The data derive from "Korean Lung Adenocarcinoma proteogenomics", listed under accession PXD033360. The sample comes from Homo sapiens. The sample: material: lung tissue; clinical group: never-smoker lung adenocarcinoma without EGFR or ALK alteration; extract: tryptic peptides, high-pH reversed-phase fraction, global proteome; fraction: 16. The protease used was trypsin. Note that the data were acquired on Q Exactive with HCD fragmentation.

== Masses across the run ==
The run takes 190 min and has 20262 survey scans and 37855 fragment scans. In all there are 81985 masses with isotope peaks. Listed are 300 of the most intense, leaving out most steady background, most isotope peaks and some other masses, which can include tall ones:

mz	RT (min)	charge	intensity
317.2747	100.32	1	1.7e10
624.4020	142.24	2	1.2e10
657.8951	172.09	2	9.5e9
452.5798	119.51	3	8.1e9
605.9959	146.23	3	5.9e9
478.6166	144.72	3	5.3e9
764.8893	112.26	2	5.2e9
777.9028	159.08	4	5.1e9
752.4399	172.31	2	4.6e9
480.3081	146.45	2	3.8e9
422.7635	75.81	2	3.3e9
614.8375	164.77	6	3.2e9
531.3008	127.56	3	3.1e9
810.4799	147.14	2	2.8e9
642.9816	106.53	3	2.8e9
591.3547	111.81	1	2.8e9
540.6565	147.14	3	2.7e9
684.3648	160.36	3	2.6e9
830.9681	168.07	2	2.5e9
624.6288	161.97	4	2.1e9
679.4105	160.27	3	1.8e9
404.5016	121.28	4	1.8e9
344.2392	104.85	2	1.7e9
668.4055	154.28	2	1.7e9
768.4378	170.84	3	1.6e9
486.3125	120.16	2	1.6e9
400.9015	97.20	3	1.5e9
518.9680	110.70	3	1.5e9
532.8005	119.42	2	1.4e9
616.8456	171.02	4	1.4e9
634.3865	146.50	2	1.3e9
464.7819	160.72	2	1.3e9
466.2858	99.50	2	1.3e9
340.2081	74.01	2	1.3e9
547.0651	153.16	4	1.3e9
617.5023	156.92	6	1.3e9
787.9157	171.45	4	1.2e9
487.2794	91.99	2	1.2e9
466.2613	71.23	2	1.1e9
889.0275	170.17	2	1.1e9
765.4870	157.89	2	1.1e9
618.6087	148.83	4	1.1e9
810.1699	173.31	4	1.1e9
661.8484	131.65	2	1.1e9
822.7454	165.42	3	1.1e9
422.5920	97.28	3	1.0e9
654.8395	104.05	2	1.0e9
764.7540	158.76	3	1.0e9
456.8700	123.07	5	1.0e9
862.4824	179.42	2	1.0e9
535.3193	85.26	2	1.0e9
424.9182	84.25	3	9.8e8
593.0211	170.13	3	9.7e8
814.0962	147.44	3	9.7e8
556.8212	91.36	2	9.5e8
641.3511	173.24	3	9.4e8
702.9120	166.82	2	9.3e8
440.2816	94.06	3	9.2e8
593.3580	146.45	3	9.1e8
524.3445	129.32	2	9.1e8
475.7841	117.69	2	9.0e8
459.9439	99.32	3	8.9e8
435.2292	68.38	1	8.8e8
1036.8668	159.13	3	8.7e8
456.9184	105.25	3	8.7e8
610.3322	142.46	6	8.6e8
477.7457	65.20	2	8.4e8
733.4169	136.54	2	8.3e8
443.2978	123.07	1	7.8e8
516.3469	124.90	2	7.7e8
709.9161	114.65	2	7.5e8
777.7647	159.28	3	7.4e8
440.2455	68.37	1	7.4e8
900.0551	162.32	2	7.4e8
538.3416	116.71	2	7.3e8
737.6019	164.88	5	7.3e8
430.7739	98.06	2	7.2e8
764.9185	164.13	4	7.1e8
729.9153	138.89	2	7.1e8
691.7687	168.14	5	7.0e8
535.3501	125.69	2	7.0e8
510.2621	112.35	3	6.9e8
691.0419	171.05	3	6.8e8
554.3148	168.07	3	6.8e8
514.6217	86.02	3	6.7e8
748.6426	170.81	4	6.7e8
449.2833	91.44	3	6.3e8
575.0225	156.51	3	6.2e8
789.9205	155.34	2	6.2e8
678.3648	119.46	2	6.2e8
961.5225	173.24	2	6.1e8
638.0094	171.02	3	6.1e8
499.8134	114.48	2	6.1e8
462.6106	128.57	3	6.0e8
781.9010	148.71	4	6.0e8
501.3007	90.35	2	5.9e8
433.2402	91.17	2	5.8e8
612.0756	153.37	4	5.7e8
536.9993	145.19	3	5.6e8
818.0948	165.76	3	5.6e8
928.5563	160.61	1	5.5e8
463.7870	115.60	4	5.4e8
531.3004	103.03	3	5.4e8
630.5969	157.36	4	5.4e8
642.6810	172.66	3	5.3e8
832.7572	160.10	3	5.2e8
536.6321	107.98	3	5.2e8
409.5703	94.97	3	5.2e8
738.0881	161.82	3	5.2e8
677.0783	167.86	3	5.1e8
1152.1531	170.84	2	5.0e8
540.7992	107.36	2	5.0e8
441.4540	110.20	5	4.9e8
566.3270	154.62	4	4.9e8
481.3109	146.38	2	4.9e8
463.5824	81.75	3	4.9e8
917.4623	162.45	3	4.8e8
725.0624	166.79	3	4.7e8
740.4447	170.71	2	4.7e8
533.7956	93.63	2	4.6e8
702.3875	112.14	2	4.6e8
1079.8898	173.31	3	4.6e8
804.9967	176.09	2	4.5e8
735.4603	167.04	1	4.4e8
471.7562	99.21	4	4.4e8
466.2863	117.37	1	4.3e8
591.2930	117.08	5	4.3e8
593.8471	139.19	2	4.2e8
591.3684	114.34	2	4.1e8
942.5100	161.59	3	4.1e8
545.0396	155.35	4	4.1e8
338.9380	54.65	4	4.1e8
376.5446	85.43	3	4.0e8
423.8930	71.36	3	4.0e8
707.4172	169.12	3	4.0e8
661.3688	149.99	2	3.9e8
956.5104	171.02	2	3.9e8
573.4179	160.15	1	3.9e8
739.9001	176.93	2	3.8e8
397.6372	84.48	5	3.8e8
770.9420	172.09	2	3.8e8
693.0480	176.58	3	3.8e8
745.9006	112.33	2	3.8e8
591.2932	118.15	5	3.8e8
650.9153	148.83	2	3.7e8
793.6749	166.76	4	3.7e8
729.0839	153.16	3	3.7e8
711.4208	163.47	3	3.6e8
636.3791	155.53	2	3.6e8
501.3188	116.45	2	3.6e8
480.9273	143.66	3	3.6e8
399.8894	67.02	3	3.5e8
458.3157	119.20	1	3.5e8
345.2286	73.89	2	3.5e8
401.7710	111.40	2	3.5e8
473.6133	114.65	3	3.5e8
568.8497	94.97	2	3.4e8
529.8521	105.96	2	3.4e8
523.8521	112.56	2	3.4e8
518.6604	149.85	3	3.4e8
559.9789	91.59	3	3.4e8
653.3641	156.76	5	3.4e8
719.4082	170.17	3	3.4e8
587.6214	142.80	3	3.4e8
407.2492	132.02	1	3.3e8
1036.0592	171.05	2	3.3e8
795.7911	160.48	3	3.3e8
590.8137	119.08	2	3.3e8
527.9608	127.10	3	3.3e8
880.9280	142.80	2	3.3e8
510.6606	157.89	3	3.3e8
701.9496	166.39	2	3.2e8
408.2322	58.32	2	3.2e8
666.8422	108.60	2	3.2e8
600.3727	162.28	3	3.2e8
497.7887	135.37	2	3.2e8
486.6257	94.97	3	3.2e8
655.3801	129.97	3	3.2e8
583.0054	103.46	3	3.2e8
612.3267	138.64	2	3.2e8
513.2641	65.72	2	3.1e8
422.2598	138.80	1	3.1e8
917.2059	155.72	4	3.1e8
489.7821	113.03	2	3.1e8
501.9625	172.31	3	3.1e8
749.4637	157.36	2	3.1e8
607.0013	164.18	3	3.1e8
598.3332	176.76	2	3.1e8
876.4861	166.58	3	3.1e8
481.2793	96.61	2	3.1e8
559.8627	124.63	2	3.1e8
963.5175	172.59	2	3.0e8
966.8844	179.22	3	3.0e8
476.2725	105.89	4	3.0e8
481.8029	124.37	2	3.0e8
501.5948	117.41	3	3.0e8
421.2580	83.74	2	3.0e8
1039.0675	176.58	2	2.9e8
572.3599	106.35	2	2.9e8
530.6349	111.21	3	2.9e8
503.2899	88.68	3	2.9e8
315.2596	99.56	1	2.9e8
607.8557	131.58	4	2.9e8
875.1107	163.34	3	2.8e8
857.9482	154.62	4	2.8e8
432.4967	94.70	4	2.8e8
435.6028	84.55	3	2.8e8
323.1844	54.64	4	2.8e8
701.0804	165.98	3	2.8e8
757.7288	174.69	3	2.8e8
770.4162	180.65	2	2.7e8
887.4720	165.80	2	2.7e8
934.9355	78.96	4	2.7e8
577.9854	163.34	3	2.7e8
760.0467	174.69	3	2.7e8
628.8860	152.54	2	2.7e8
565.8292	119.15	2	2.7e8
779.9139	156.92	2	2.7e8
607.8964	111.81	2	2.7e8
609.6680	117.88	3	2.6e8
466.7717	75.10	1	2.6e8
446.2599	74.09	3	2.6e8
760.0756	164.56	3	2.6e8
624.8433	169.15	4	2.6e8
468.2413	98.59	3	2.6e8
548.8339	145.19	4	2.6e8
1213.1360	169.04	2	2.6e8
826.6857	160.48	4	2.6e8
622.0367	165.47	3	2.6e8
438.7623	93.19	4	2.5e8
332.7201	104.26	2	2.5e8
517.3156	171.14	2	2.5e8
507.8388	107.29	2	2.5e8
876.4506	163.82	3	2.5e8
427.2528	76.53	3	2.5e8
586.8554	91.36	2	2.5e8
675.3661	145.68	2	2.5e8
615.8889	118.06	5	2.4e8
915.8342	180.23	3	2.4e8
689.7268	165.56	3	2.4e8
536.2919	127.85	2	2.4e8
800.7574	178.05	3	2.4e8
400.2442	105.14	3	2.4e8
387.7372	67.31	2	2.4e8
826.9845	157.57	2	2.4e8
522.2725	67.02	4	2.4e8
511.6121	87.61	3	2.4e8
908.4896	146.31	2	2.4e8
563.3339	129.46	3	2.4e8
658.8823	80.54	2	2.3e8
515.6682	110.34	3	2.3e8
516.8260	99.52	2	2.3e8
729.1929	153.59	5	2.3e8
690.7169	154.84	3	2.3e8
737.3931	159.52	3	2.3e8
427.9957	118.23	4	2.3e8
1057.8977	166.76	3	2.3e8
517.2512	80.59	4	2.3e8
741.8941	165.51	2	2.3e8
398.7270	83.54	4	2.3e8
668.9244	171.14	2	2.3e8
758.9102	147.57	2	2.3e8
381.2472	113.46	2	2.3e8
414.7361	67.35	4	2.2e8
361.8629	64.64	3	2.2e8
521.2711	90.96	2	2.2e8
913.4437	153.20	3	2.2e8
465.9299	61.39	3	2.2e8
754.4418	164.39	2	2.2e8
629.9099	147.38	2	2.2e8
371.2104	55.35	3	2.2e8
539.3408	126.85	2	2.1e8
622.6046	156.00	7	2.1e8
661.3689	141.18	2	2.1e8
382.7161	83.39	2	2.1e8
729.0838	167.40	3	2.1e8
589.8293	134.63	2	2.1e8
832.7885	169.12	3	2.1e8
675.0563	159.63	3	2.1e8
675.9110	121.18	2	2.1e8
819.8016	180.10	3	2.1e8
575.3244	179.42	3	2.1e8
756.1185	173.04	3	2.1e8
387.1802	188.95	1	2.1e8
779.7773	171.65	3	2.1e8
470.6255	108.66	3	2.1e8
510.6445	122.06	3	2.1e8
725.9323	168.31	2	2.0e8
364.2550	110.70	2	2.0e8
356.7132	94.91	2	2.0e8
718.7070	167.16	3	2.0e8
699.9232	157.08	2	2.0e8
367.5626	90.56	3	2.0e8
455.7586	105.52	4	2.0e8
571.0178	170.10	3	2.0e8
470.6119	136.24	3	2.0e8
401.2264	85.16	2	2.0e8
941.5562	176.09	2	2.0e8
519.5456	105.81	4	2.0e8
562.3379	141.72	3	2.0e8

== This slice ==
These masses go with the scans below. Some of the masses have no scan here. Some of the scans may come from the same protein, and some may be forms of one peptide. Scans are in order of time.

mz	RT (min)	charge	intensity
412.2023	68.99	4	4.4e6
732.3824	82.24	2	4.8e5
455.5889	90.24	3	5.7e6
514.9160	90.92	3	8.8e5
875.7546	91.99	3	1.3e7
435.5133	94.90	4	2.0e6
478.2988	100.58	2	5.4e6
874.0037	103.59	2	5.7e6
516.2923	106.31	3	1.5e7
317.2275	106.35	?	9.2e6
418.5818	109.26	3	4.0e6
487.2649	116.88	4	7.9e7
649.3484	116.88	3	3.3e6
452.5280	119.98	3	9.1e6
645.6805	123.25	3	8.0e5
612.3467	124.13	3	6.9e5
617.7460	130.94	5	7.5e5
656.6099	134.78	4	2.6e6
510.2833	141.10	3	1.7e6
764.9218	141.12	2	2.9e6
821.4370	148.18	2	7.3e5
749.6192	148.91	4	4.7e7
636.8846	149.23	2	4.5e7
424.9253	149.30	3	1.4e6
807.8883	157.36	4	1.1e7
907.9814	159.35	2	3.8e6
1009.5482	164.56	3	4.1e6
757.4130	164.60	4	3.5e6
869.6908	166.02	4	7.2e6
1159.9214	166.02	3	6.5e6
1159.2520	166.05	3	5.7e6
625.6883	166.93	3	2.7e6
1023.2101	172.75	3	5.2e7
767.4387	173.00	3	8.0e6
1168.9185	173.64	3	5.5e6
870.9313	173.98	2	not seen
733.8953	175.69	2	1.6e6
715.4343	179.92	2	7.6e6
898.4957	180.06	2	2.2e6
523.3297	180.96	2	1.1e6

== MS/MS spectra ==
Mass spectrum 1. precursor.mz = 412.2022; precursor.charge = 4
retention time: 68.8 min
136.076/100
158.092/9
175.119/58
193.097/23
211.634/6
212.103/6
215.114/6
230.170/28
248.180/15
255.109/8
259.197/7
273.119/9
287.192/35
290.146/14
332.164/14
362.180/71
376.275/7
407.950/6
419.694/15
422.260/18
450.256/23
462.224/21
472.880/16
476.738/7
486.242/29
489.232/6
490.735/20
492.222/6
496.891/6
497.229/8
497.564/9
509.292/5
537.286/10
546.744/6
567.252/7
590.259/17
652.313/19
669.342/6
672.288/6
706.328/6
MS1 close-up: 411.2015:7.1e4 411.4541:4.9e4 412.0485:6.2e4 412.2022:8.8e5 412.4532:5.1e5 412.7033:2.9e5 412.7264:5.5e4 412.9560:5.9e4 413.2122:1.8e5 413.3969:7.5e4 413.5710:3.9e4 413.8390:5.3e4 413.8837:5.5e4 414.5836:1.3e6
Likeliest peptide: (+229.16)-GYSDRDGYGRDR (0.99)
Fragment matches:
ion	m/z
Imm-Y	136.08
y_6^2	362.18
y_1	175.12
b_1	287.19
y_4-17	486.24
cleaved tag	230.17
b_2	450.26
b_6^2	462.22
b_7^2	490.74
b_4	652.31
a_2	422.26
y_10-17^2	590.26
y_7^2	419.69
y_2	290.15
y_8^3	332.16
b_3	537.29
y_2-17	273.12
y_1-17	158.09
a_1	259.20
y_8-17^2	489.23
y_3-17^2	215.11
RDGY internal	492.22
y_9-17^2	546.74
y_6-17	706.33
precursor-17^4	407.95
a_3	509.29

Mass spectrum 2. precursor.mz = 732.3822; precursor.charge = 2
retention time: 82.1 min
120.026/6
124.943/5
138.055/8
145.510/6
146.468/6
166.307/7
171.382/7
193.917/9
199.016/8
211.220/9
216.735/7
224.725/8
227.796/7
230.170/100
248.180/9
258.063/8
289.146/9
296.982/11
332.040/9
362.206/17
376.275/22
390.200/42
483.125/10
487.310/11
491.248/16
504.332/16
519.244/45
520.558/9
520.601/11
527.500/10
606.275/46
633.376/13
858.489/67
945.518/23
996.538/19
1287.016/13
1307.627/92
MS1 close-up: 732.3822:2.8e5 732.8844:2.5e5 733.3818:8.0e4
Likeliest peptide: (+229.16)-C(+57.02)ESPQEQK(+229.16) (0.99)
Fragment matches:
ion	m/z
cleaved tag	230.17
y_5	858.49
b_3	606.28
b_2	519.24
b_1	390.20
y_6	945.52
y_1	376.28
a_1	362.21
y_2	504.33
a_2	491.25
y_3	633.38
y_2-17	487.31

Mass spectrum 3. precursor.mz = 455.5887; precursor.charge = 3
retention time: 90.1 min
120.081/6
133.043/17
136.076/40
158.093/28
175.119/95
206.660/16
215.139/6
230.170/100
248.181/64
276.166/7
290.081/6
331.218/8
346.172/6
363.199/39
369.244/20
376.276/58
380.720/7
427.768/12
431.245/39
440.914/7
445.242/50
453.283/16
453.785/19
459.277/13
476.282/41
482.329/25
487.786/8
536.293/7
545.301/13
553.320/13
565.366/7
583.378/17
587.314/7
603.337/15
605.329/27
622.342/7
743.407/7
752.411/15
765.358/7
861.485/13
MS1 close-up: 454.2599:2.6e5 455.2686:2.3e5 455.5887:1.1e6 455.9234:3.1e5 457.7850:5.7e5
Likeliest peptide: (+229.16)-RLTC(+57.02)EISTR (0.99)
Fragment matches:
ion	m/z
cleaved tag	230.17
y_1	175.12
b_5^2	445.24
y_4	476.28
y_3	363.20
y_1-17	158.09
y_5	605.33
b_2-17	482.33
Imm-C(cam)	133.04
b_3-17	583.38
b_7^2	545.30
y_2	276.17
b_4-17	743.41
b_4^2	380.72
y_6	765.36
b_7-18^2	536.29
y_5-18	587.31
C(+57.02)E internal	290.08
y_3-17	346.17
LT internal	215.14

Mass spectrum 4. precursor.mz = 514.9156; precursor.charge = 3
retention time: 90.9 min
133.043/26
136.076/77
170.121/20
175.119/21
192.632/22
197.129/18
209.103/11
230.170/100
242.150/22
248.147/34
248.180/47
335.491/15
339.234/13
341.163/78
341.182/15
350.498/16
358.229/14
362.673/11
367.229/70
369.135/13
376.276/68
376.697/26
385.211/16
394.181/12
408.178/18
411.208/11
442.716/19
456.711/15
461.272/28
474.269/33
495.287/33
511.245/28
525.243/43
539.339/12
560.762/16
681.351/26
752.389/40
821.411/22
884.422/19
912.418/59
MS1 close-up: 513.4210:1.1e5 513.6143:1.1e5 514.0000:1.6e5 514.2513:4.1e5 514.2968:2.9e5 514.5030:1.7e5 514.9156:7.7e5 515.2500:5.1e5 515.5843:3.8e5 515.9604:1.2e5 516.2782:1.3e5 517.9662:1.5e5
Likeliest peptide: (+229.16)-HQADAC(+57.02)HAYQI (0.99)
Fragment matches:
ion	m/z
cleaved tag	230.17
Imm-Y	136.08
b_1	367.23
b_6	912.42
b_7^2	525.24
b_5	752.39
b_2^2	248.15
b_2	495.29
b_5^2	376.70
b_4	681.35
Imm-C(cam)	133.04
y_2-18	242.15
a_6	884.42
b_8^2	560.76
b_4^2	341.18
b_6^2	456.71
AC(+57.02)H internal	369.14
a_1	339.23

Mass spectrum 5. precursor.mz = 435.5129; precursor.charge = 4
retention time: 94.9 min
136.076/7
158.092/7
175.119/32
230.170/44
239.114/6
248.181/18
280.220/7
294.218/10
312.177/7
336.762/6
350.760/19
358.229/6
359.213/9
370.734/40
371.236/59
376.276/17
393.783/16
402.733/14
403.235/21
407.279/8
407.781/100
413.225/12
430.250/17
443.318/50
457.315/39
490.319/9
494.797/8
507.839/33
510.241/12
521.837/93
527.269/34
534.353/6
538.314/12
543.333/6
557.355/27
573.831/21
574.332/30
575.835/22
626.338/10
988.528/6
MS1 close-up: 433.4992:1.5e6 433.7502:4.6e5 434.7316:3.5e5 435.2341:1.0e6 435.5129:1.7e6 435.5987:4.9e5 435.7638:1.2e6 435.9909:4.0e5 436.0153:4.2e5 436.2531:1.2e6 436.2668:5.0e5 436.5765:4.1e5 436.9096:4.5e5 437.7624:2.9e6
Likeliest peptide: (+229.16)-K(+229.16)LNVEAVNTHR (0.99)
Fragment matches:
ion	m/z
b_3^2	407.78
b_5^2	521.84
cleaved tag	230.17
b_4^2	457.32
y_4	527.27
y_1	175.12
b_6^2	557.36
b_2^2	350.76
y_3	413.23
y_4-17	510.24
b_1^2	294.22
y_5	626.34
y_2	312.18
y_1-17	158.09
TH internal	239.11

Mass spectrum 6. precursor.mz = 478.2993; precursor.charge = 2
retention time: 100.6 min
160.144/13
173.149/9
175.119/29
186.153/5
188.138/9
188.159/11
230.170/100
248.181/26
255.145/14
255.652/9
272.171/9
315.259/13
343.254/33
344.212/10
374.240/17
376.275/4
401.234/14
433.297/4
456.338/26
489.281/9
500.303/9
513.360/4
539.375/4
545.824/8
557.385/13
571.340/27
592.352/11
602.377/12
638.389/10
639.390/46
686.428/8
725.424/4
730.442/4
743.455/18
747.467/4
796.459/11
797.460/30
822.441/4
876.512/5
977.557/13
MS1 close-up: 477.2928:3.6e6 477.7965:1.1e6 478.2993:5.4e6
Likeliest peptide: (+229.16)-NGVALPR (0.99)
Fragment matches:
ion	m/z
cleaved tag	230.17
y_1	175.12
b_4	571.34
b_2	401.23
y_2-17	255.15
b_1	344.21
y_2	272.17
b_3	500.30

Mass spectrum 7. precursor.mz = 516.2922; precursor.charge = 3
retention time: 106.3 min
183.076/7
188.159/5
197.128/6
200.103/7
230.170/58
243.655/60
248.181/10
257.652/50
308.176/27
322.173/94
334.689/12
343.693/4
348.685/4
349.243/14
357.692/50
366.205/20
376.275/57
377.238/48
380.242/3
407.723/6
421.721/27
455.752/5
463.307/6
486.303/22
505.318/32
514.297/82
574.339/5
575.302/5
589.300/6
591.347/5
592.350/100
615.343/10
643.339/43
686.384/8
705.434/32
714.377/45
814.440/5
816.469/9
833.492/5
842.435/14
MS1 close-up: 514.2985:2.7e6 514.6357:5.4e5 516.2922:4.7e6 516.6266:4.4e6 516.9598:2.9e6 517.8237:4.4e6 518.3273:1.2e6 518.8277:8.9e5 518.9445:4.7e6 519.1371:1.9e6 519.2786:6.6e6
Likeliest peptide: (+229.16)-FHEAQLSEK(+229.16) (0.99)
Fragment matches:
ion	m/z
y_3	592.35
b_3^2	322.17
b_2	514.30
cleaved tag	230.17
y_1	376.28
b_2^2	257.65
b_4^2	357.69
b_1	377.24
b_4	714.38
b_3	643.34
y_2	505.32
y_4	705.43
b_5^2	421.72
a_2	486.30
b_5	842.44
a_1	349.24
a_3	615.34
y_5-17	816.47
a_4	686.38
AQ internal	200.10
y_3-18	574.34
a_5	814.44
y_5	833.49
b_4-18^2	348.69

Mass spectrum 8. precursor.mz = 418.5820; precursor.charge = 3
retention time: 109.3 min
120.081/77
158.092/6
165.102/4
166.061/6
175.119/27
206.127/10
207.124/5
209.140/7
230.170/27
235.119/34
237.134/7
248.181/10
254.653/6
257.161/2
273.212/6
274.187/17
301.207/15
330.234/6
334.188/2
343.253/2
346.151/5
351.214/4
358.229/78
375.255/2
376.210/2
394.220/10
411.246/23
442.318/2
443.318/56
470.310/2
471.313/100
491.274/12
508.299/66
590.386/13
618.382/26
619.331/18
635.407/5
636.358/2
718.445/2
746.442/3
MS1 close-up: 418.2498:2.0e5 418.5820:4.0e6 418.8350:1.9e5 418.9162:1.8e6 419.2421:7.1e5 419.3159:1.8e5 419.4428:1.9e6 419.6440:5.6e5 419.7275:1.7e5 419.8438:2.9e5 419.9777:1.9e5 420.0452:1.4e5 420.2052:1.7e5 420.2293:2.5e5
Likeliest peptide: (+229.16)-AGIFQPHVR (0.99)
Fragment matches:
ion	m/z
b_3	471.31
b_2	358.23
Imm-F	120.08
y_4	508.30
a_3	443.32
PH internal	235.12
y_1	175.12
cleaved tag	230.17
b_4	618.38
y_3	411.25
y_5-17	619.33
y_2	274.19
b_1	301.21
a_4	590.39
y_4-17	491.27
y_3-17	394.22
y_3^2	206.13
HV-28 internal	209.14
HV internal	237.13
a_2	330.23
y_1-17	158.09
a_1	273.21
y_4^2	254.65
PH-28 internal	207.12
b_5	746.44
PHV internal	334.19
a_5	718.45
y_5	636.36
y_2-17	257.16

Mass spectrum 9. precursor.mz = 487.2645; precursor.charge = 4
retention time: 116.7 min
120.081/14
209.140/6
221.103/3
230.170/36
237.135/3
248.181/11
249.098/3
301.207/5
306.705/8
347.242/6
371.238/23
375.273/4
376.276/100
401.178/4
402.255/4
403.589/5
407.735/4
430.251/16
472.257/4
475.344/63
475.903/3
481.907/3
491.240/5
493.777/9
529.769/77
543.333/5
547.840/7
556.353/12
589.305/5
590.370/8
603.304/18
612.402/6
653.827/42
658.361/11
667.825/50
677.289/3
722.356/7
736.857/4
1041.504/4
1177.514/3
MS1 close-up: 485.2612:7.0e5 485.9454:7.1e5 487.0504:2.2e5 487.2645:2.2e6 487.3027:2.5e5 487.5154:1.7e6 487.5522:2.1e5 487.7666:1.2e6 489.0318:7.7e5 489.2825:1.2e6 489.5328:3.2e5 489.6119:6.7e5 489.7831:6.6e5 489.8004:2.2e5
Likeliest peptide: (+229.16)-AELDREDFEHVK(+229.16) (0.99)
Fragment matches:
ion	m/z
y_1	376.28
b_7^2	529.77
y_2	475.34
b_9^2	667.83
cleaved tag	230.17
b_8^2	603.30
b_2	430.25
Imm-F	120.08
b_4	658.36
y_3^2	306.71
HV-28 internal	209.14
y_3	612.40
b_1	301.21
b_3	543.33
b_10^3	491.24
b_5^2	407.74
a_2	402.26
b_6^2	472.26
DRE internal	401.18
b_7-17	1041.50
HV internal	237.14

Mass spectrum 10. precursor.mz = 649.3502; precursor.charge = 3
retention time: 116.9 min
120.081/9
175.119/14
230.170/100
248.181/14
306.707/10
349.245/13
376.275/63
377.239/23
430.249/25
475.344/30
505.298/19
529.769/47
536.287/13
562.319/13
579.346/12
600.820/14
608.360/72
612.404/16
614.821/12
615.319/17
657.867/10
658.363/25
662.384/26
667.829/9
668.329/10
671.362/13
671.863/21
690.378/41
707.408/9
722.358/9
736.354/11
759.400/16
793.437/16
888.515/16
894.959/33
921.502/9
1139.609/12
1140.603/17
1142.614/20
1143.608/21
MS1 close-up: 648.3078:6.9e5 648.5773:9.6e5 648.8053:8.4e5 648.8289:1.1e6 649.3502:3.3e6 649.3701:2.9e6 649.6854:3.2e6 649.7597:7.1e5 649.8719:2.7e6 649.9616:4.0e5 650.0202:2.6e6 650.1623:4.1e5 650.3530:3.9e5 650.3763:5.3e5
Same neutral mass as scan 9, at another charge and at about the same time. Recurring here: that scan's b_2, b_4, b_7^2, b_9^2, y_1, y_2, y_3 and y_3^2.
Likeliest peptide: (+229.16)-AELDREDFEHVK(+229.16) (0.99)
Fragment matches:
ion	m/z
cleaved tag	230.17
y_1	376.28
b_7^2	529.77
y_2	475.34
b_4	658.36
b_2	430.25
y_3	612.40
y_5	888.52
b_10^2	736.35
b_9^2 isotope	668.33
y_3^2	306.71
Imm-F	120.08
b_9^2	667.83

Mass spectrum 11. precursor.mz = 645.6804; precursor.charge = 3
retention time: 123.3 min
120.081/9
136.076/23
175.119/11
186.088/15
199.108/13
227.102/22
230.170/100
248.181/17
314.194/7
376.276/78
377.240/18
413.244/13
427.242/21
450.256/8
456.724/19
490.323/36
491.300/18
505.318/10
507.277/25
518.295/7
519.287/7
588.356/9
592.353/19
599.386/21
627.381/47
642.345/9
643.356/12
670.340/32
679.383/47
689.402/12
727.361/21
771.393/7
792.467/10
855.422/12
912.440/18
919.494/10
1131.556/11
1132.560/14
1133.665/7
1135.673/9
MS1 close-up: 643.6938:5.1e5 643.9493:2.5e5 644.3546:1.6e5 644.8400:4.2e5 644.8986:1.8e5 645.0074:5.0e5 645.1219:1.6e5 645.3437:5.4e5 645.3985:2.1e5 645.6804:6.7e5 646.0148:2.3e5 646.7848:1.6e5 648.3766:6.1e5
Likeliest peptide: (+229.16)-FLHPEVTETM(+15.99)EK(+229.16) (0.99)
Fragment matches:
ion	m/z
cleaved tag	230.17
y_1	376.28
b_3	627.38
b_2	490.32
b_5^2	427.24
a_3	599.39
b_1	377.24
y_4-64	689.40
y_6-64	919.49
y_2	505.32
y_3-64	588.36
Imm-F	120.08
b_9^2	642.35
b_3^2	314.19
b_7-18^2	518.30

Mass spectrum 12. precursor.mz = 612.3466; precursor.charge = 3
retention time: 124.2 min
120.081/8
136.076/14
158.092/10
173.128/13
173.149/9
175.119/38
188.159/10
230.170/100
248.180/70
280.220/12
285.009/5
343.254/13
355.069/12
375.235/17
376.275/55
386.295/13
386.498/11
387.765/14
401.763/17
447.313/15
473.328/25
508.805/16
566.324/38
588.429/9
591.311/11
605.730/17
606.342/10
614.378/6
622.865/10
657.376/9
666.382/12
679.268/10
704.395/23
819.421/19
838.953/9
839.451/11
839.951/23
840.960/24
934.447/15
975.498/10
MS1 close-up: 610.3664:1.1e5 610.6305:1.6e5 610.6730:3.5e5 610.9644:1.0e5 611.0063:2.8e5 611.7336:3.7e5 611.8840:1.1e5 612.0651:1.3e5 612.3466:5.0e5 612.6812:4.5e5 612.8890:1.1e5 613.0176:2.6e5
Likeliest peptide: (+229.16)-K(+229.16)NTVDDISESLR (0.99)
Fragment matches:
ion	m/z
cleaved tag	230.17
b_6^2	566.32
y_1	175.12
y_6	704.40
y_7	819.42
y_3	375.24
b_3^2	401.76
b_5^2	508.81
y_8	934.45
b_8^2	666.38
y_5	591.31
y_1-17	158.09
b_7^2	622.87
precursor-18^3	606.34
b_8-18^2	657.38

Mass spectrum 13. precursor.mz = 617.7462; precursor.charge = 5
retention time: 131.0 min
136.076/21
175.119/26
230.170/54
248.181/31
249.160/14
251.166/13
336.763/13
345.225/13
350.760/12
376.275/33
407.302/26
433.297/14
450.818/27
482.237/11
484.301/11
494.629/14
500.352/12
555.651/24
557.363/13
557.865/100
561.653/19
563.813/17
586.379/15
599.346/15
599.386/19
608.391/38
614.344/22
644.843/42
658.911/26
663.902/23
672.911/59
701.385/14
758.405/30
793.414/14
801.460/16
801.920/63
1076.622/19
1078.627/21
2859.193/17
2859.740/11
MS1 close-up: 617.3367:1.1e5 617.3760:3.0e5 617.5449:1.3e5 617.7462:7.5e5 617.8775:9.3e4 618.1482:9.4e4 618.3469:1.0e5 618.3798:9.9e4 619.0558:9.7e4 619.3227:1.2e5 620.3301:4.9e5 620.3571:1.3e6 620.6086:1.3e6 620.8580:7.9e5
Likeliest peptide: (+229.16)-K(+229.16)LISVDTEHSNIYLQNGPDRIGR picked at isotope +1 (0.99)
Fragment matches:
ion	m/z
b_6^2	557.87
y_14^2	801.92
b_8^2	672.91
cleaved tag	230.17
y_11^2	644.84
b_7^2	608.39
y_13^2	758.41
b_4^2	450.82
y_1	175.12
b_3^2	407.30
b_8-18^2	663.90
Imm-Y	136.08
b_7-18^2	599.39
b_11^3	561.65
b_12^3	599.35
y_14-17^2	793.41
y_12^2	701.39
b_9^3	494.63
y_4^2	251.17
y_3	345.23
b_5^2	500.35
b_2^2	350.76
y_4-17	484.30

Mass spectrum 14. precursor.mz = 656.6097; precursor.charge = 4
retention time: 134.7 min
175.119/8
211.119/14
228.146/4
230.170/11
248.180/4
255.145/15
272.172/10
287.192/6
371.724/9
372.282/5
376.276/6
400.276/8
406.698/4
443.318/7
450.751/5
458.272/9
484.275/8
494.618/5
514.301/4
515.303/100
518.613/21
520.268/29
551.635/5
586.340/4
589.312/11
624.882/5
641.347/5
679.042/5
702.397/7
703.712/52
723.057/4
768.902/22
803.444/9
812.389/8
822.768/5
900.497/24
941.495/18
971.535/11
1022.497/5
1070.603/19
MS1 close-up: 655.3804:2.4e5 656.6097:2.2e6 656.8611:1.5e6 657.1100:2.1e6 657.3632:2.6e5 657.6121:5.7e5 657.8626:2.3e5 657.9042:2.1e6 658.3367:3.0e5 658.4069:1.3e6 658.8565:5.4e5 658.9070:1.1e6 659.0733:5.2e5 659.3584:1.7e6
Likeliest peptide: (+229.16)-GLDARPEVTRNDVAPTLMSVPR (0.99)
Fragment matches:
ion	m/z
b_3	515.30
y_19^3	703.71
y_8	900.50
b_12-17^2	768.90
b_12^3	518.61
y_10	1070.60
y_17^2	941.50
y_2-17	255.15
cleaved tag	230.17
y_9	971.54
y_5	589.31
y_2	272.17
y_7	803.44
y_4	458.27
b_5^2	371.72
b_2	400.28
y_1	175.12
y_6	702.40
b_1	287.19
b_17^3	679.04
a_2	372.28
b_16^3	641.35
y_8^2	450.75
b_13^3	551.64
b_4	586.34
AR internal	228.15

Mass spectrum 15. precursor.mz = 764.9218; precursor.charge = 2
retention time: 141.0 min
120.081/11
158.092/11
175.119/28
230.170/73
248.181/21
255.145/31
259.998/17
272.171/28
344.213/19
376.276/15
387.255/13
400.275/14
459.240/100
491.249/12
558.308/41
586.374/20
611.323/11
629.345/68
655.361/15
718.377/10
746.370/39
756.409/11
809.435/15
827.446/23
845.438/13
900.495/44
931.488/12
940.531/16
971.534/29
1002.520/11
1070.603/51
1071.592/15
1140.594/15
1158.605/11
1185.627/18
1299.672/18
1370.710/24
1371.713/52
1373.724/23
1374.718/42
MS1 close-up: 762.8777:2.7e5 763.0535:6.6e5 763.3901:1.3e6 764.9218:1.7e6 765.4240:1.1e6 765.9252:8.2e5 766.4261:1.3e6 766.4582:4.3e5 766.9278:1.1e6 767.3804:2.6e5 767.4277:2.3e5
Relative to scan 14, the neutral mass is about 1094.58 Da lighter. Recurring here: that scan's y_1, y_2, y_8, y_9 and y_10.
Likeliest peptide: (+229.16)-NDVAPTLMSVPR (0.99)
Fragment matches:
ion	m/z
b_2	459.24
cleaved tag	230.17
b_4	629.35
y_10	1070.60
y_8	900.50
b_3	558.31
y_2-17	255.15
y_9	971.53
y_1	175.12
y_2	272.17
b_6	827.45
b_1	344.21
y_11	1185.63
b_7	940.53
b_9-18	1140.59
b_6-18	809.44
b_9	1158.61
y_1-17	158.09
precursor-17^2	756.41

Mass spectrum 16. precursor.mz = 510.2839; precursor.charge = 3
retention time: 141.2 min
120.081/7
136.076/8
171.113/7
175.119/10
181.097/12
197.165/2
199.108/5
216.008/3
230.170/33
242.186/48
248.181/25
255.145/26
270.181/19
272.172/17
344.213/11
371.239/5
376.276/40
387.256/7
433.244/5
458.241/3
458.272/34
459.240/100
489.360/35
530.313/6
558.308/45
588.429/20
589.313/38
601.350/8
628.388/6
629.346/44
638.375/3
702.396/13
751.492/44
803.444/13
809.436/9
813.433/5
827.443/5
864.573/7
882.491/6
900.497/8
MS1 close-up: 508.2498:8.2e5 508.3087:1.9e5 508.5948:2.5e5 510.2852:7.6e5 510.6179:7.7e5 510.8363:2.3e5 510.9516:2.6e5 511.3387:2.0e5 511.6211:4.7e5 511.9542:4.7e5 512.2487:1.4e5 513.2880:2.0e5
The same neutral mass as scan 15, at another charge and at about the same time. Shared peaks include that scan's b_1, b_2, b_3, b_4, b_6, y_1, y_2 and y_8.
Likeliest peptide: (+229.16)-NDVAPTLMSVPR (0.99)
Fragment matches:
ion	m/z
b_2	459.24
b_3	558.31
b_4	629.35
y_5	589.31
y_4	458.27
cleaved tag	230.17
y_2-17	255.15
y_2	272.17
y_7	803.44
y_6	702.40
PT-18 internal	181.10
b_1	344.21
y_1	175.12
b_6-18	809.44
y_8	900.50
a_4	601.35
VA internal	171.11
y_8-18	882.49
a_3	530.31
b_6	827.44
PT internal	199.11
y_3	371.24

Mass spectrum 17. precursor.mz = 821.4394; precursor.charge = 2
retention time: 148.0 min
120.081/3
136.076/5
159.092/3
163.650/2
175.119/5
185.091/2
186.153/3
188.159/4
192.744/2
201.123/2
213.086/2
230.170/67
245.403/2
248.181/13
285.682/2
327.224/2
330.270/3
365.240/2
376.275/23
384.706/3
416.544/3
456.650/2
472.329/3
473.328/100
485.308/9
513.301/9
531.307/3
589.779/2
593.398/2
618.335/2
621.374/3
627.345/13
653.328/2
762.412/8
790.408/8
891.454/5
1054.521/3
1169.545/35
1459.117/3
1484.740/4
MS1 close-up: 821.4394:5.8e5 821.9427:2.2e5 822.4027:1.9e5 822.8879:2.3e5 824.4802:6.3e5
Likeliest peptide: (+229.16)-PWNYTYDPK(+229.16) (0.99)
Fragment matches:
ion	m/z
y_2	473.33
cleaved tag	230.17
b_7	1169.55
y_1	376.28
b_3	627.35
b_2	513.30
a_2	485.31
b_4	790.41
a_4	762.41
b_5	891.45
Imm-Y	136.08
b_6	1054.52
Imm-W	159.09
b_1	327.22
DP internal	213.09
DP-28 internal	185.09

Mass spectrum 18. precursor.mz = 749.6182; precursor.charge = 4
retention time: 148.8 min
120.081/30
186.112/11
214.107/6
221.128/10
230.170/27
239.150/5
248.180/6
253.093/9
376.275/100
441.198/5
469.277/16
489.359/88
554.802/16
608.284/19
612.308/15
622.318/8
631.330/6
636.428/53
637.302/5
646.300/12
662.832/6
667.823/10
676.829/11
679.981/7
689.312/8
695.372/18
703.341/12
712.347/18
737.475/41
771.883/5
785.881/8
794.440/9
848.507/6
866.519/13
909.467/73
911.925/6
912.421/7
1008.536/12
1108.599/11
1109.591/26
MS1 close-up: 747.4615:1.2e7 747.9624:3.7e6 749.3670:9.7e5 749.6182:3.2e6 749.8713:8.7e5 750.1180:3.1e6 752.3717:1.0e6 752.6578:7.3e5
Likeliest peptide: unknown

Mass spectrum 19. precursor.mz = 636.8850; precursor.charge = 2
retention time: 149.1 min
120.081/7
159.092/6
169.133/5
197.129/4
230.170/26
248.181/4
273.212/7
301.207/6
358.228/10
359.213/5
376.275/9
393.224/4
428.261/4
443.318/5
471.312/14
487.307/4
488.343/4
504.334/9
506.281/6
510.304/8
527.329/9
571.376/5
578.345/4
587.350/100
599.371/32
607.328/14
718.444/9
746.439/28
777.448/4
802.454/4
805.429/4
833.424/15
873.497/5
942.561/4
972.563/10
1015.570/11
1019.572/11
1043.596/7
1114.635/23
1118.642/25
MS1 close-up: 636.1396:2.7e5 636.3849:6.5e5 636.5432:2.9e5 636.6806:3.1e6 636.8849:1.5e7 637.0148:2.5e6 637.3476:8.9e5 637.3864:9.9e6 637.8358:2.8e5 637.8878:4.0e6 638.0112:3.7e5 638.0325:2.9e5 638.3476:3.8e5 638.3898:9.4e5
Likeliest peptide: (+229.16)-AGLQFPVGRV (0.99)
Fragment matches:
ion	m/z
b_4	599.37
b_5	746.44
cleaved tag	230.17
b_3	471.31
b_2	358.23
y_9	972.56
a_5	718.44
y_5	527.33
y_5-17	510.30
Imm-F	120.08
a_1	273.21
b_1	301.21
a_4	571.38
a_3	443.32
y_7	802.45
b_7	942.56
b_9^2	578.35

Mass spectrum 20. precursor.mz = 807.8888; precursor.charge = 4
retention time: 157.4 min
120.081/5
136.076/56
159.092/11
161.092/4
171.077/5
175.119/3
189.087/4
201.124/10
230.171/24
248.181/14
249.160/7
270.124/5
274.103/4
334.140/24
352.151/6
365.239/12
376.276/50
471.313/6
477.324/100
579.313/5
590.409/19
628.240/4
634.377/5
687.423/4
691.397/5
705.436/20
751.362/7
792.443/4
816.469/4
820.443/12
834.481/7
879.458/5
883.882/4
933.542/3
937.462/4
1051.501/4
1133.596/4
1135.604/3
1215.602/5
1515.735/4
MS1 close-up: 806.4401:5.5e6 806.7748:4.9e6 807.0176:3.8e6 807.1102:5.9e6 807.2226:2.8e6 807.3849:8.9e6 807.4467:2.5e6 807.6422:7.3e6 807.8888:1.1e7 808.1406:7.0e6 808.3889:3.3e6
Likeliest peptide: (+229.16)-STYLGDWYSVNWM(+15.99)EDSDVEDLTK(+229.16) picked at isotope +1 (0.80); else (+229.16)-STYLGDWYSVNW(+15.99)MEDSDVEDLTK(+229.16) picked at isotope +1 (0.10)
These differ only in where the modification sits.
Fragment matches (first sequence):
ion	m/z
y_2	477.32
Imm-Y	136.08
y_1	376.28
cleaved tag	230.17
y_4	705.44
y_3	590.41
Imm-W	159.09
y_5	834.48
y_5-18	816.47
y_4-18	687.42
b_11	1515.74
y_8	1135.60
y_6	933.54

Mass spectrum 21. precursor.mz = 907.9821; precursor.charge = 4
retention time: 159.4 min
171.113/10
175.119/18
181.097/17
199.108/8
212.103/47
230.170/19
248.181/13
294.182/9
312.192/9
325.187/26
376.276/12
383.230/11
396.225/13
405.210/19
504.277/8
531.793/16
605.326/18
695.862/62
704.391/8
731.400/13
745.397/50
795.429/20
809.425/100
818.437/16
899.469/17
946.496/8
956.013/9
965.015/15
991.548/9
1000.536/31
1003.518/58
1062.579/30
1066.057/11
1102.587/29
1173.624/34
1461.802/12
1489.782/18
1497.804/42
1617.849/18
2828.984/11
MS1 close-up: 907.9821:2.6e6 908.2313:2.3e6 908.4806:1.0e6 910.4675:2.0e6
Likeliest peptide: (+229.16)-ERESFLAPSSGVQPTLAMPNIAVGQNVTVTER picked at isotope +1 (0.99)
Fragment matches:
ion	m/z
b_13^2	809.43
b_11^2	695.86
y_9	1003.52
b_12^2	745.40
PN internal	212.10
y_14	1497.80
y_11	1173.62
b_17^2	1000.54
b_7	1062.58
y_10	1102.59
VQP internal	325.19
cleaved tag	230.17
y_3	405.21
b_12	1489.78
b_13	1617.85
y_5	605.33
y_1	175.12
b_15-18^2	899.47
PT-18 internal	181.10
b_7^2	531.79
y_7	818.44
b_16^2	965.02
PNIA internal	396.23
PTLA internal	383.23
b_18^2	1066.06
AV internal	171.11
PTL internal	312.19
b_16-18^2	956.01
b_6	991.55
PTL-18 internal	294.18
y_8	946.50
y_6	704.39
PT internal	199.11
y_4	504.28

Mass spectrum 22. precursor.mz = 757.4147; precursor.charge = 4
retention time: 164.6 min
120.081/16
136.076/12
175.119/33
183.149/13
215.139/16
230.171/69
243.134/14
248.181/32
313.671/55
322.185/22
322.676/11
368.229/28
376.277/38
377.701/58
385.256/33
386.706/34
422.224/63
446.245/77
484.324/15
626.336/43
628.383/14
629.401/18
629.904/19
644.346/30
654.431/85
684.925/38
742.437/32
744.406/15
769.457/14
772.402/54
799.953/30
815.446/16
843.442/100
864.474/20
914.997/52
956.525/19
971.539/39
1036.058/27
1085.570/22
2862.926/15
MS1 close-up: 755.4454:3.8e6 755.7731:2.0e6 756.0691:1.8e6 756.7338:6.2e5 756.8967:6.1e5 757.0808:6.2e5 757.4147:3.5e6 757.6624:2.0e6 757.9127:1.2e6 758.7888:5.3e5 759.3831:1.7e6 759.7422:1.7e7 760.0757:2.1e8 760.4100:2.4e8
Likeliest peptide: (+229.16)-SEPTQALELTEDDIK(+229.16)EDGIVPLR (0.99)
Fragment matches:
ion	m/z
b_6	843.44
y_6	654.43
b_2	446.25
cleaved tag	230.17
b_5	772.40
y_14^2	915.00
b_4-18	626.34
y_15^2	971.54
y_10^2	684.93
y_3	385.26
y_1	175.12
y_11^2	742.44
b_4	644.35
y_12^2	799.95
y_3-17	368.23
y_16^2	1036.06
b_8	1085.57
y_13^2	864.47
b_7	956.53
LT internal	215.14
a_6	815.45
y_4	484.32
a_5	744.41
y_9^2	628.38
y_7	769.46
LE internal	243.13

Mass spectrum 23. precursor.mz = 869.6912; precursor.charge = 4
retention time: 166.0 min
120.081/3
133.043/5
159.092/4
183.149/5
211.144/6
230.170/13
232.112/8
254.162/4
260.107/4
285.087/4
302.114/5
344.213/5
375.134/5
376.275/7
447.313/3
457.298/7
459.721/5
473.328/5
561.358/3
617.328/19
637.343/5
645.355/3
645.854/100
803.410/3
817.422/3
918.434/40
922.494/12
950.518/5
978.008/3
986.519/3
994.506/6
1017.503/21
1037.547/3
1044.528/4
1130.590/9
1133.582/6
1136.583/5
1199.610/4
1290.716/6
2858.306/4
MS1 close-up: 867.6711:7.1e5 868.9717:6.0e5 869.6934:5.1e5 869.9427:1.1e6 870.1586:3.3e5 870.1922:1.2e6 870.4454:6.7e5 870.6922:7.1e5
Likeliest peptide: (+229.16)-NLC(+57.02)WDVLC(+57.02)VDQPLVEDPRSPEYNAK(+229.16) (0.99)
Fragment matches:
ion	m/z
y_9^2	645.85
b_5	918.43
b_6	1017.50
b_3	617.33
cleaved tag	230.17
y_14^2	922.49
b_7	1130.59
C(+57.02)V-28 internal	232.11
y_1	376.28
b_2	457.30
PL internal	211.14
PL-28 internal	183.15
WD internal	302.11
b_1	344.21
C(+57.02)VD internal	375.13
y_6	950.52
Imm-C(cam)	133.04
y_9-17^2	637.34
Imm-W	159.09
C(+57.02)V internal	260.11
PR internal	254.16
y_12^2	817.42
y_2	447.31
y_15^2	986.52
y_15-17^2	978.01
b_4	803.41
y_3	561.36
y_7	1037.55

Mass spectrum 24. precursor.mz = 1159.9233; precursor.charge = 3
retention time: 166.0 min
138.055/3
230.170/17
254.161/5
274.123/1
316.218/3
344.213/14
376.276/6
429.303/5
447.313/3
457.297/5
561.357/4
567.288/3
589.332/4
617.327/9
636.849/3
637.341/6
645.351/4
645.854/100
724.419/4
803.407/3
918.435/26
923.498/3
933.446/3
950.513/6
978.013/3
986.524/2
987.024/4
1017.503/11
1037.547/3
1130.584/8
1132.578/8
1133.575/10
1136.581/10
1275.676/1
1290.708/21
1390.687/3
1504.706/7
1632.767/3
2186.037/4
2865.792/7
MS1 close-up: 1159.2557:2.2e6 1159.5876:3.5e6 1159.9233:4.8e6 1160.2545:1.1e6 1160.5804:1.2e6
Likeliest peptide: (+229.16)-NLC(+57.02)WDVLC(+57.02)VDQPLVEDPRSPEYNAK(+229.16) picked at isotope +2 (0.99)
Fragment matches:
ion	m/z
y_9^2	645.85
b_5	918.44
y_9	1290.71
cleaved tag	230.17
b_1	344.21
b_6	1017.50
b_3	617.33
b_7	1130.58
b_10	1504.71
y_6	950.51
y_9-17^2	637.34
y_1	376.28
a_2	429.30
b_2	457.30
PR internal	254.16
a_3	589.33
b_16	2186.04
y_3	561.36
y_15^2 isotope	987.02
y_4	724.42
y_2	447.31
y_15-17^2	978.01
y_7	1037.55
y_9-18^2	636.85
a_1	316.22
b_11	1632.77
PRSPE internal	567.29
b_4	803.41
y_15^2	986.52
LC(+57.02) internal	274.12

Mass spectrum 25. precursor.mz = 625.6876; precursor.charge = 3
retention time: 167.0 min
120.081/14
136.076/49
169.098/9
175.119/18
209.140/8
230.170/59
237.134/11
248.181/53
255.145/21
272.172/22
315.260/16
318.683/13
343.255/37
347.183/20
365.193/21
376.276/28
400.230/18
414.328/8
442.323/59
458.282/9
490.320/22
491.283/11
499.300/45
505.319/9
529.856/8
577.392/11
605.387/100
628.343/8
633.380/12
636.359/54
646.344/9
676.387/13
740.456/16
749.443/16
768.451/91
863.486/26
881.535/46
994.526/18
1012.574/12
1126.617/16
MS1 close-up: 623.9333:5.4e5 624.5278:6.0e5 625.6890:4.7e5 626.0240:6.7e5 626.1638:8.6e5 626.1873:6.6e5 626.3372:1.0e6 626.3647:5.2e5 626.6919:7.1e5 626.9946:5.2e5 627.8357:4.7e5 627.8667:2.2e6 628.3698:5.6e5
Likeliest peptide: (+229.16)-IVYYLMNIHVQPR (0.99)
Fragment matches:
ion	m/z
b_3	605.39
b_4	768.45
b_2	442.32
cleaved tag	230.17
y_5	636.36
Imm-Y	136.08
b_5	881.54
y_4	499.30
b_1	343.26
y_7	863.49
y_2	272.17
NIH internal	365.19
y_2-17	255.15
y_3	400.23
y_8	994.53
y_1	175.12
y_6	749.44
a_4	740.46
b_7	1126.62
a_1	315.26
y_5^2	318.68
b_6	1012.57
a_3	577.39
HV internal	237.13
HV-28 internal	209.14
a_2	414.33

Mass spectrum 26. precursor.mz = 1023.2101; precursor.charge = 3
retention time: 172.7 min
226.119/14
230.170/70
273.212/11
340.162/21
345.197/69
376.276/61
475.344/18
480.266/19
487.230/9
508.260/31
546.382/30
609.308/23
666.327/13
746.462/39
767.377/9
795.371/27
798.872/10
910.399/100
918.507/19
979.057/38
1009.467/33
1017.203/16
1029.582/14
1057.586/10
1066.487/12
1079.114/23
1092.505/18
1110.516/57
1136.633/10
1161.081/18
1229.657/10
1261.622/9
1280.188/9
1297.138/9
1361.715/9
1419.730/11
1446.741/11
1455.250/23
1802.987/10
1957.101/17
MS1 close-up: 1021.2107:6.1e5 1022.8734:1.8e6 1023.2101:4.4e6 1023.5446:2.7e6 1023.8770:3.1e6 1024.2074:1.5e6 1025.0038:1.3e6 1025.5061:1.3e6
Likeliest peptide: (+229.16)-DYTGEDVTPQNFLAVLRGDAEAVK(+229.16) picked at isotope +1 (0.99)
Fragment matches:
ion	m/z
b_6	910.40
cleaved tag	230.17
b_1	345.20
y_1	376.28
b_8	1110.52
y_5	746.46
y_16^2	979.06
b_7	1009.47
b_2	508.26
y_3	546.38
b_5	795.37
b_3	609.31
y_18^2	1079.11
PQN internal	340.16
y_7	918.51
a_2	480.27
b_19^2	1161.08
b_8-18	1092.51
y_2	475.34
y_16	1957.10
precursor-17^3	1017.20
y_17^2	1029.58
PQ internal	226.12
b_4	666.33
y_8-17	1057.59
y_21^2	1229.66
y_19^2	1136.63
y_23^2	1361.72
y_22^2	1280.19
a_5	767.38
PQNF internal	487.23

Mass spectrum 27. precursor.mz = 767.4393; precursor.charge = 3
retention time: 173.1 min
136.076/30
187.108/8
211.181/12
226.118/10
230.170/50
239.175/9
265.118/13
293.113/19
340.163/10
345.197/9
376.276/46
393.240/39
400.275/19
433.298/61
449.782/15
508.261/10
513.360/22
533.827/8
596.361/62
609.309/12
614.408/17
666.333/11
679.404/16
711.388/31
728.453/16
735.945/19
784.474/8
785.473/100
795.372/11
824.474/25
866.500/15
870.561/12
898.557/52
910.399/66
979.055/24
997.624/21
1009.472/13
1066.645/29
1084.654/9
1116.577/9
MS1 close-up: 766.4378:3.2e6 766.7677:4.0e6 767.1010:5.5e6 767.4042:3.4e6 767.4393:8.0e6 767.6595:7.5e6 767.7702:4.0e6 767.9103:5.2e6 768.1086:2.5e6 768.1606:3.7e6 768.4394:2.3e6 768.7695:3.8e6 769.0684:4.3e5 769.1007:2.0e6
Likeliest peptide: (+229.16)-GILTNGLVSVYELDYGK(+229.16) picked at isotope +1 (0.99)
Fragment matches:
ion	m/z
b_6	785.47
y_3	596.36
y_2	433.30
b_7	898.56
cleaved tag	230.17
y_1	376.28
y_4	711.39
Imm-Y	136.08
b_9-18	1066.65
y_5	824.47
b_3	513.36
b_8	997.62
b_2	400.28
YE internal	293.11
b_4	614.41
b_5	728.45
YE-28 internal	265.12
a_7	870.56
y_7	1116.58
b_9	1084.65
VS internal	187.11

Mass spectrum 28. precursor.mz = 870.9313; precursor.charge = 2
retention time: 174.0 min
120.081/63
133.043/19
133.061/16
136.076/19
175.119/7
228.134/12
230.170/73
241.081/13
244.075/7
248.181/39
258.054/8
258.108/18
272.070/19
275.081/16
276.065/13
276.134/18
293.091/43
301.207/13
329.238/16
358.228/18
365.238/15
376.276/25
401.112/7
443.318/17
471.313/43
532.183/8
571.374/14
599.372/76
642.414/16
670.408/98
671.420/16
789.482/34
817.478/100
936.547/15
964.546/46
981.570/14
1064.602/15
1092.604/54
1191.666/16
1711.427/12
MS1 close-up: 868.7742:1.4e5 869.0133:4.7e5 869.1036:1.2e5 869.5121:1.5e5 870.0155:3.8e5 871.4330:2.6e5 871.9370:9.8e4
Likeliest peptide: (+229.16)-AGLQAFFQVQEC(+57.02)N (0.99)
Fragment matches:
ion	m/z
b_6	817.48
b_5	670.41
b_4	599.37
cleaved tag	230.17
Imm-F	120.08
b_8	1092.60
b_7	964.55
y_2	293.09
b_3	471.31
a_6	789.48
Imm-C(cam)	133.04
QE internal	258.11
b_2	358.23
FQ internal	276.13
a_3	443.32
y_1	133.06
a_5	642.41
y_2-18	275.08
b_9	1191.67
a_8	1064.60
a_7	936.55
a_4	571.37
y_2-17	276.07
b_1	301.21
QV internal	228.13
y_4-18	532.18

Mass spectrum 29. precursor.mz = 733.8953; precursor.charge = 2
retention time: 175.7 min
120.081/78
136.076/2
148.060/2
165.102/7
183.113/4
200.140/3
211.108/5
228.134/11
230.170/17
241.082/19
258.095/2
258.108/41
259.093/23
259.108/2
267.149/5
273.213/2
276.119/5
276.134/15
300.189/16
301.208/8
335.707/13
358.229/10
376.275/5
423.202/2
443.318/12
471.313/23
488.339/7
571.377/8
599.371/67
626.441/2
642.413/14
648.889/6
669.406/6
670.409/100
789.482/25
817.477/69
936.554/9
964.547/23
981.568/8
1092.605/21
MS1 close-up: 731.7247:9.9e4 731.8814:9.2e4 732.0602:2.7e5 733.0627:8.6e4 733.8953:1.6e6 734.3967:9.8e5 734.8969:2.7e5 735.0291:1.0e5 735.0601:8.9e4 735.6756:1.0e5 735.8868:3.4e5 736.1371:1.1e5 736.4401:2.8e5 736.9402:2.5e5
Relative to scan 28, this peptide measures about 274.07 Da lighter. Shared peaks include that scan's b_1, b_2, b_3, b_4, b_5, b_6, b_7 and b_8.
Likeliest peptide: (+229.16)-AGLQAFFQVQE (0.99)
Fragment matches:
ion	m/z
b_5	670.41
Imm-F	120.08
b_6	817.48
b_4	599.37
y_2-18	258.11
a_6	789.48
b_3	471.31
y_2-17	259.09
b_7	964.55
b_8	1092.61
cleaved tag	230.17
FQ internal	276.13
a_5	642.41
a_3	443.32
QV internal	228.13
b_2	358.23
a_7	936.55
a_4	571.38
b_1	301.21
y_2	276.12
QV-28 internal	200.14
a_1	273.21
y_1	148.06
FFQ internal	423.20

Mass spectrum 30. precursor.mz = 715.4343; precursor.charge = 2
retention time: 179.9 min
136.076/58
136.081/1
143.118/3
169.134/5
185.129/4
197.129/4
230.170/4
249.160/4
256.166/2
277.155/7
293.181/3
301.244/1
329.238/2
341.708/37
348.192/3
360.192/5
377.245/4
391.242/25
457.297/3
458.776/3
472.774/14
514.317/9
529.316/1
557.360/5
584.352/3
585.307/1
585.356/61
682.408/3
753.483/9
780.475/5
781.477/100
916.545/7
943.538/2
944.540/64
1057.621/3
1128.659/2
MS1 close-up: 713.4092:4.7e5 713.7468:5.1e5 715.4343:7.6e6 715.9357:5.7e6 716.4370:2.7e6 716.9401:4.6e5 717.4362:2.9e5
Likeliest peptide: (+229.16)-VGAGAPVYLAAVL (0.99)
Fragment matches:
ion	m/z
b_7	781.48
b_8	944.54
b_5	585.36
Imm-Y	136.08
a_7	753.48
b_4	514.32
y_9	916.55
YL internal	277.16
a_5	557.36
PVY internal	360.19
PV-28 internal	169.13
YL-28 internal	249.16
LA internal	185.13
PV internal	197.13
cleaved tag	230.17
b_9	1057.62
b_6	682.41
b_3	457.30
YLA internal	348.19
LAA internal	256.17
b_10	1128.66
b_1	329.24
a_1	301.24

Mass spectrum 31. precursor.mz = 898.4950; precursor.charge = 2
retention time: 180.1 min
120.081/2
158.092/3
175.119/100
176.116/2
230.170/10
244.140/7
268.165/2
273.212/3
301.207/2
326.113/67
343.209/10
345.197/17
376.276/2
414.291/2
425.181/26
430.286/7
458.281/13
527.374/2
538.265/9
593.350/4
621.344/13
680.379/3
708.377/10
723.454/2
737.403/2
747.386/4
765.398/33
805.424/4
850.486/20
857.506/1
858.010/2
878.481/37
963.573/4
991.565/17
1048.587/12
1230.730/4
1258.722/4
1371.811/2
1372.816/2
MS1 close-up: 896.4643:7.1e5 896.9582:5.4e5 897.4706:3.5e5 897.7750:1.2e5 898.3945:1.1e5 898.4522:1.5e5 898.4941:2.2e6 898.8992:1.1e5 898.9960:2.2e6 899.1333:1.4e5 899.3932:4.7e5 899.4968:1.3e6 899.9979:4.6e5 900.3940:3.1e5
Likeliest peptide: (+229.16)-DLYSGLIGPLIVC(+47.98)R (0.90)
Fragment matches:
ion	m/z
y_1	175.12
y_2	326.11
b_6	878.48
b_5	765.40
y_3	425.18
a_6	850.49
b_7	991.57
b_1	345.20
b_3	621.34
b_2	458.28
b_8	1048.59
b_4	708.38
cleaved tag	230.17
y_4	538.27
a_2	430.29
y_7	805.42
a_10	1230.73
a_3	593.35
b_5-18	747.39
b_10	1258.72
a_7	963.57
a_4	680.38
y_1-17	158.09
b_11 isotope	1372.82
IGP internal	268.17
a_5	737.40
b_11	1371.81

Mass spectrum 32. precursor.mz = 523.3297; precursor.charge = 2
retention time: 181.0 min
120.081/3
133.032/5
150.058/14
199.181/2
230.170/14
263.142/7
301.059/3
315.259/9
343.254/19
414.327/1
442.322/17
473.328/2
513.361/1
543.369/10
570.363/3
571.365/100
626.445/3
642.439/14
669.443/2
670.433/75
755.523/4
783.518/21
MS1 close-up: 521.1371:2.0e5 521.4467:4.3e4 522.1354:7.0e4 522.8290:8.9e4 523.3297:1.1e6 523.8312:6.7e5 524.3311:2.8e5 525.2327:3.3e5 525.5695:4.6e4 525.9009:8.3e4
Likeliest peptide: (+229.16)-IVEVLLM (0.99)
Fragment matches:
ion	m/z
b_3	571.37
b_4	670.43
b_5	783.52
b_1	343.25
b_2	442.32
cleaved tag	230.17
a_4	642.44
y_1	150.06
a_3	543.37
a_1	315.26
y_2	263.14
a_5	755.52
a_2	414.33

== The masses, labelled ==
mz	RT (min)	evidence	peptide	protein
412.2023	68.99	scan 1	(+229.16)-GYSDRDGYGRDR	RBMX
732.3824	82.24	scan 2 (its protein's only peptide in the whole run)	(+229.16)-C(+57.02)ESPQEQK(+229.16)	LRRC17 (rests on one peptide)
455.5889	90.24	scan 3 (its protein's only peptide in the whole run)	(+229.16)-RLTC(+57.02)EISTR	FAM118B (rests on one peptide)
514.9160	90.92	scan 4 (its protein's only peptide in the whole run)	(+229.16)-HQADAC(+57.02)HAYQI	LGMN (rests on one peptide)
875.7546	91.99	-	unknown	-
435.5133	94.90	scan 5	(+229.16)-K(+229.16)LNVEAVNTHR	PFKFB2
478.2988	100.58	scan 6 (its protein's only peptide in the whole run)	(+229.16)-NGVALPR	TDRD7 (rests on one peptide)
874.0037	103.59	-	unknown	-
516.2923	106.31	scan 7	(+229.16)-FHEAQLSEK(+229.16)	NUP155
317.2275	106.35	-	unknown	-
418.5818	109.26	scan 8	(+229.16)-AGIFQPHVR	NUP155
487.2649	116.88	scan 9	(+229.16)-AELDREDFEHVK(+229.16)	CDH1
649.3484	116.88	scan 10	(+229.16)-AELDREDFEHVK(+229.16)	CDH1
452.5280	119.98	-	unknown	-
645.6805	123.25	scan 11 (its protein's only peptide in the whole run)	(+229.16)-FLHPEVTETM(+15.99)EK(+229.16)	UBL4A (rests on one peptide)
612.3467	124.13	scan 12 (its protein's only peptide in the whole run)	(+229.16)-K(+229.16)NTVDDISESLR	PKD2 (rests on one peptide)
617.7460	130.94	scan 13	(+229.16)-K(+229.16)LISVDTEHSNIYLQNGPDRIGR picked at isotope +1	CP
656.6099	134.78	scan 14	(+229.16)-GLDARPEVTRNDVAPTLMSVPR	CDH1
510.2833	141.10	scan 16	(+229.16)-NDVAPTLMSVPR	CDH1
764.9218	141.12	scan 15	(+229.16)-NDVAPTLMSVPR	CDH1
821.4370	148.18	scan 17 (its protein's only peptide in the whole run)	(+229.16)-PWNYTYDPK(+229.16)	GYG1 (rests on one peptide)
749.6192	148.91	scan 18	unknown	-
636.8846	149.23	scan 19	(+229.16)-AGLQFPVGRV	H2AC4 (or a close relative)
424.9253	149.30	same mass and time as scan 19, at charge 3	(+229.16)-AGLQFPVGRV	H2AC4 (or a close relative)
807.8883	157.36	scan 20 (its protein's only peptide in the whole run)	(+229.16)-STYLGDWYSVNWM(+15.99)EDSDVEDLTK(+229.16) picked at isotope +1 (site uncertain)	LGMN (rests on one peptide)
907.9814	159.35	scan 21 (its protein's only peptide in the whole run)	(+229.16)-ERESFLAPSSGVQPTLAMPNIAVGQNVTVTER picked at isotope +1	DSG2 (rests on one peptide)
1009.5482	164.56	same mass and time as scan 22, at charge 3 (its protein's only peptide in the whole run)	(+229.16)-SEPTQALELTEDDIK(+229.16)EDGIVPLR	TXNL1 (rests on one peptide)
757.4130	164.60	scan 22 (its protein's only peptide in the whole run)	(+229.16)-SEPTQALELTEDDIK(+229.16)EDGIVPLR	TXNL1 (rests on one peptide)
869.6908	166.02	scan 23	(+229.16)-NLC(+57.02)WDVLC(+57.02)VDQPLVEDPRSPEYNAK(+229.16)	MAN2B1
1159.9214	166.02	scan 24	(+229.16)-NLC(+57.02)WDVLC(+57.02)VDQPLVEDPRSPEYNAK(+229.16) picked at isotope +2	MAN2B1
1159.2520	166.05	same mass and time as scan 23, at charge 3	(+229.16)-NLC(+57.02)WDVLC(+57.02)VDQPLVEDPRSPEYNAK(+229.16)	MAN2B1
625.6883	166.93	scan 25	(+229.16)-IVYYLMNIHVQPR	PFKFB2 (or a close relative)
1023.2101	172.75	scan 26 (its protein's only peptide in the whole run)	(+229.16)-DYTGEDVTPQNFLAVLRGDAEAVK(+229.16) picked at isotope +1	LGMN (rests on one peptide)
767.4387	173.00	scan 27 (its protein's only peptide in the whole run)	(+229.16)-GILTNGLVSVYELDYGK(+229.16) picked at isotope +1	TDRD7 (rests on one peptide)
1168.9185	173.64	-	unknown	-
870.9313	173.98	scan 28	(+229.16)-AGLQAFFQVQEC(+57.02)N	CP
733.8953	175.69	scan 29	(+229.16)-AGLQAFFQVQE	CP
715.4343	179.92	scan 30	(+229.16)-VGAGAPVYLAAVL	H2AC4 (or a close relative)
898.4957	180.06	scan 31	(+229.16)-DLYSGLIGPLIVC(+47.98)R	CP
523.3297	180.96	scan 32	(+229.16)-IVEVLLM	RBMX (or a close relative)

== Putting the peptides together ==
- Scans 1 and 32: 2 peptides of RNA-binding motif protein, X chromosome (RBMX, P38159). These scans cover residues 34-40 and 259-270 of its 391 residues. 1 of the peptides could also come from a close relative.
- Scans 4, 20 and 26: 3 peptides of Legumain (LGMN, Q99538). These scans cover residues 45-55, 102-125 and 226-248 of its 433 residues.
- Scans 5 and 25: 2 peptides of 6-phosphofructo-2-kinase/fructose-2,6-bisphosphatase 2 (PFKFB2, O60825). These scans cover residues 238-250 and 436-446 of its 505 residues. 1 of the peptides could also come from a close relative.
- Scans 6 and 27: 2 peptides of Tudor domain-containing protein 7 (TDRD7, Q8NHU6). These scans cover residues 20-26 and 980-996 of its 1098 residues.
- Scans 7 and 8: 2 peptides of Nuclear pore complex protein Nup155 (NUP155, O75694). These scans cover residues 154-162 and 767-775 of its 1391 residues.
- Scans 9, 10, 14, 15 and 16: 3 peptides of Cadherin-1 (CDH1, P12830). These scans cover residues 546-557 and 775-796 of its 882 residues.
- Scans 13, 28, 29 and 31: 4 peptides of Ceruloplasmin (CP, P00450). These scans cover residues 43-65, 346-358 and 888-901 of its 1065 residues.
- Scans 19 and 30: 2 peptides of Histone H2A type 1-B/E (H2AC4, P04908). These scans cover residues 22-31 and 44-56 of its 130 residues. Each could also come from a close relative.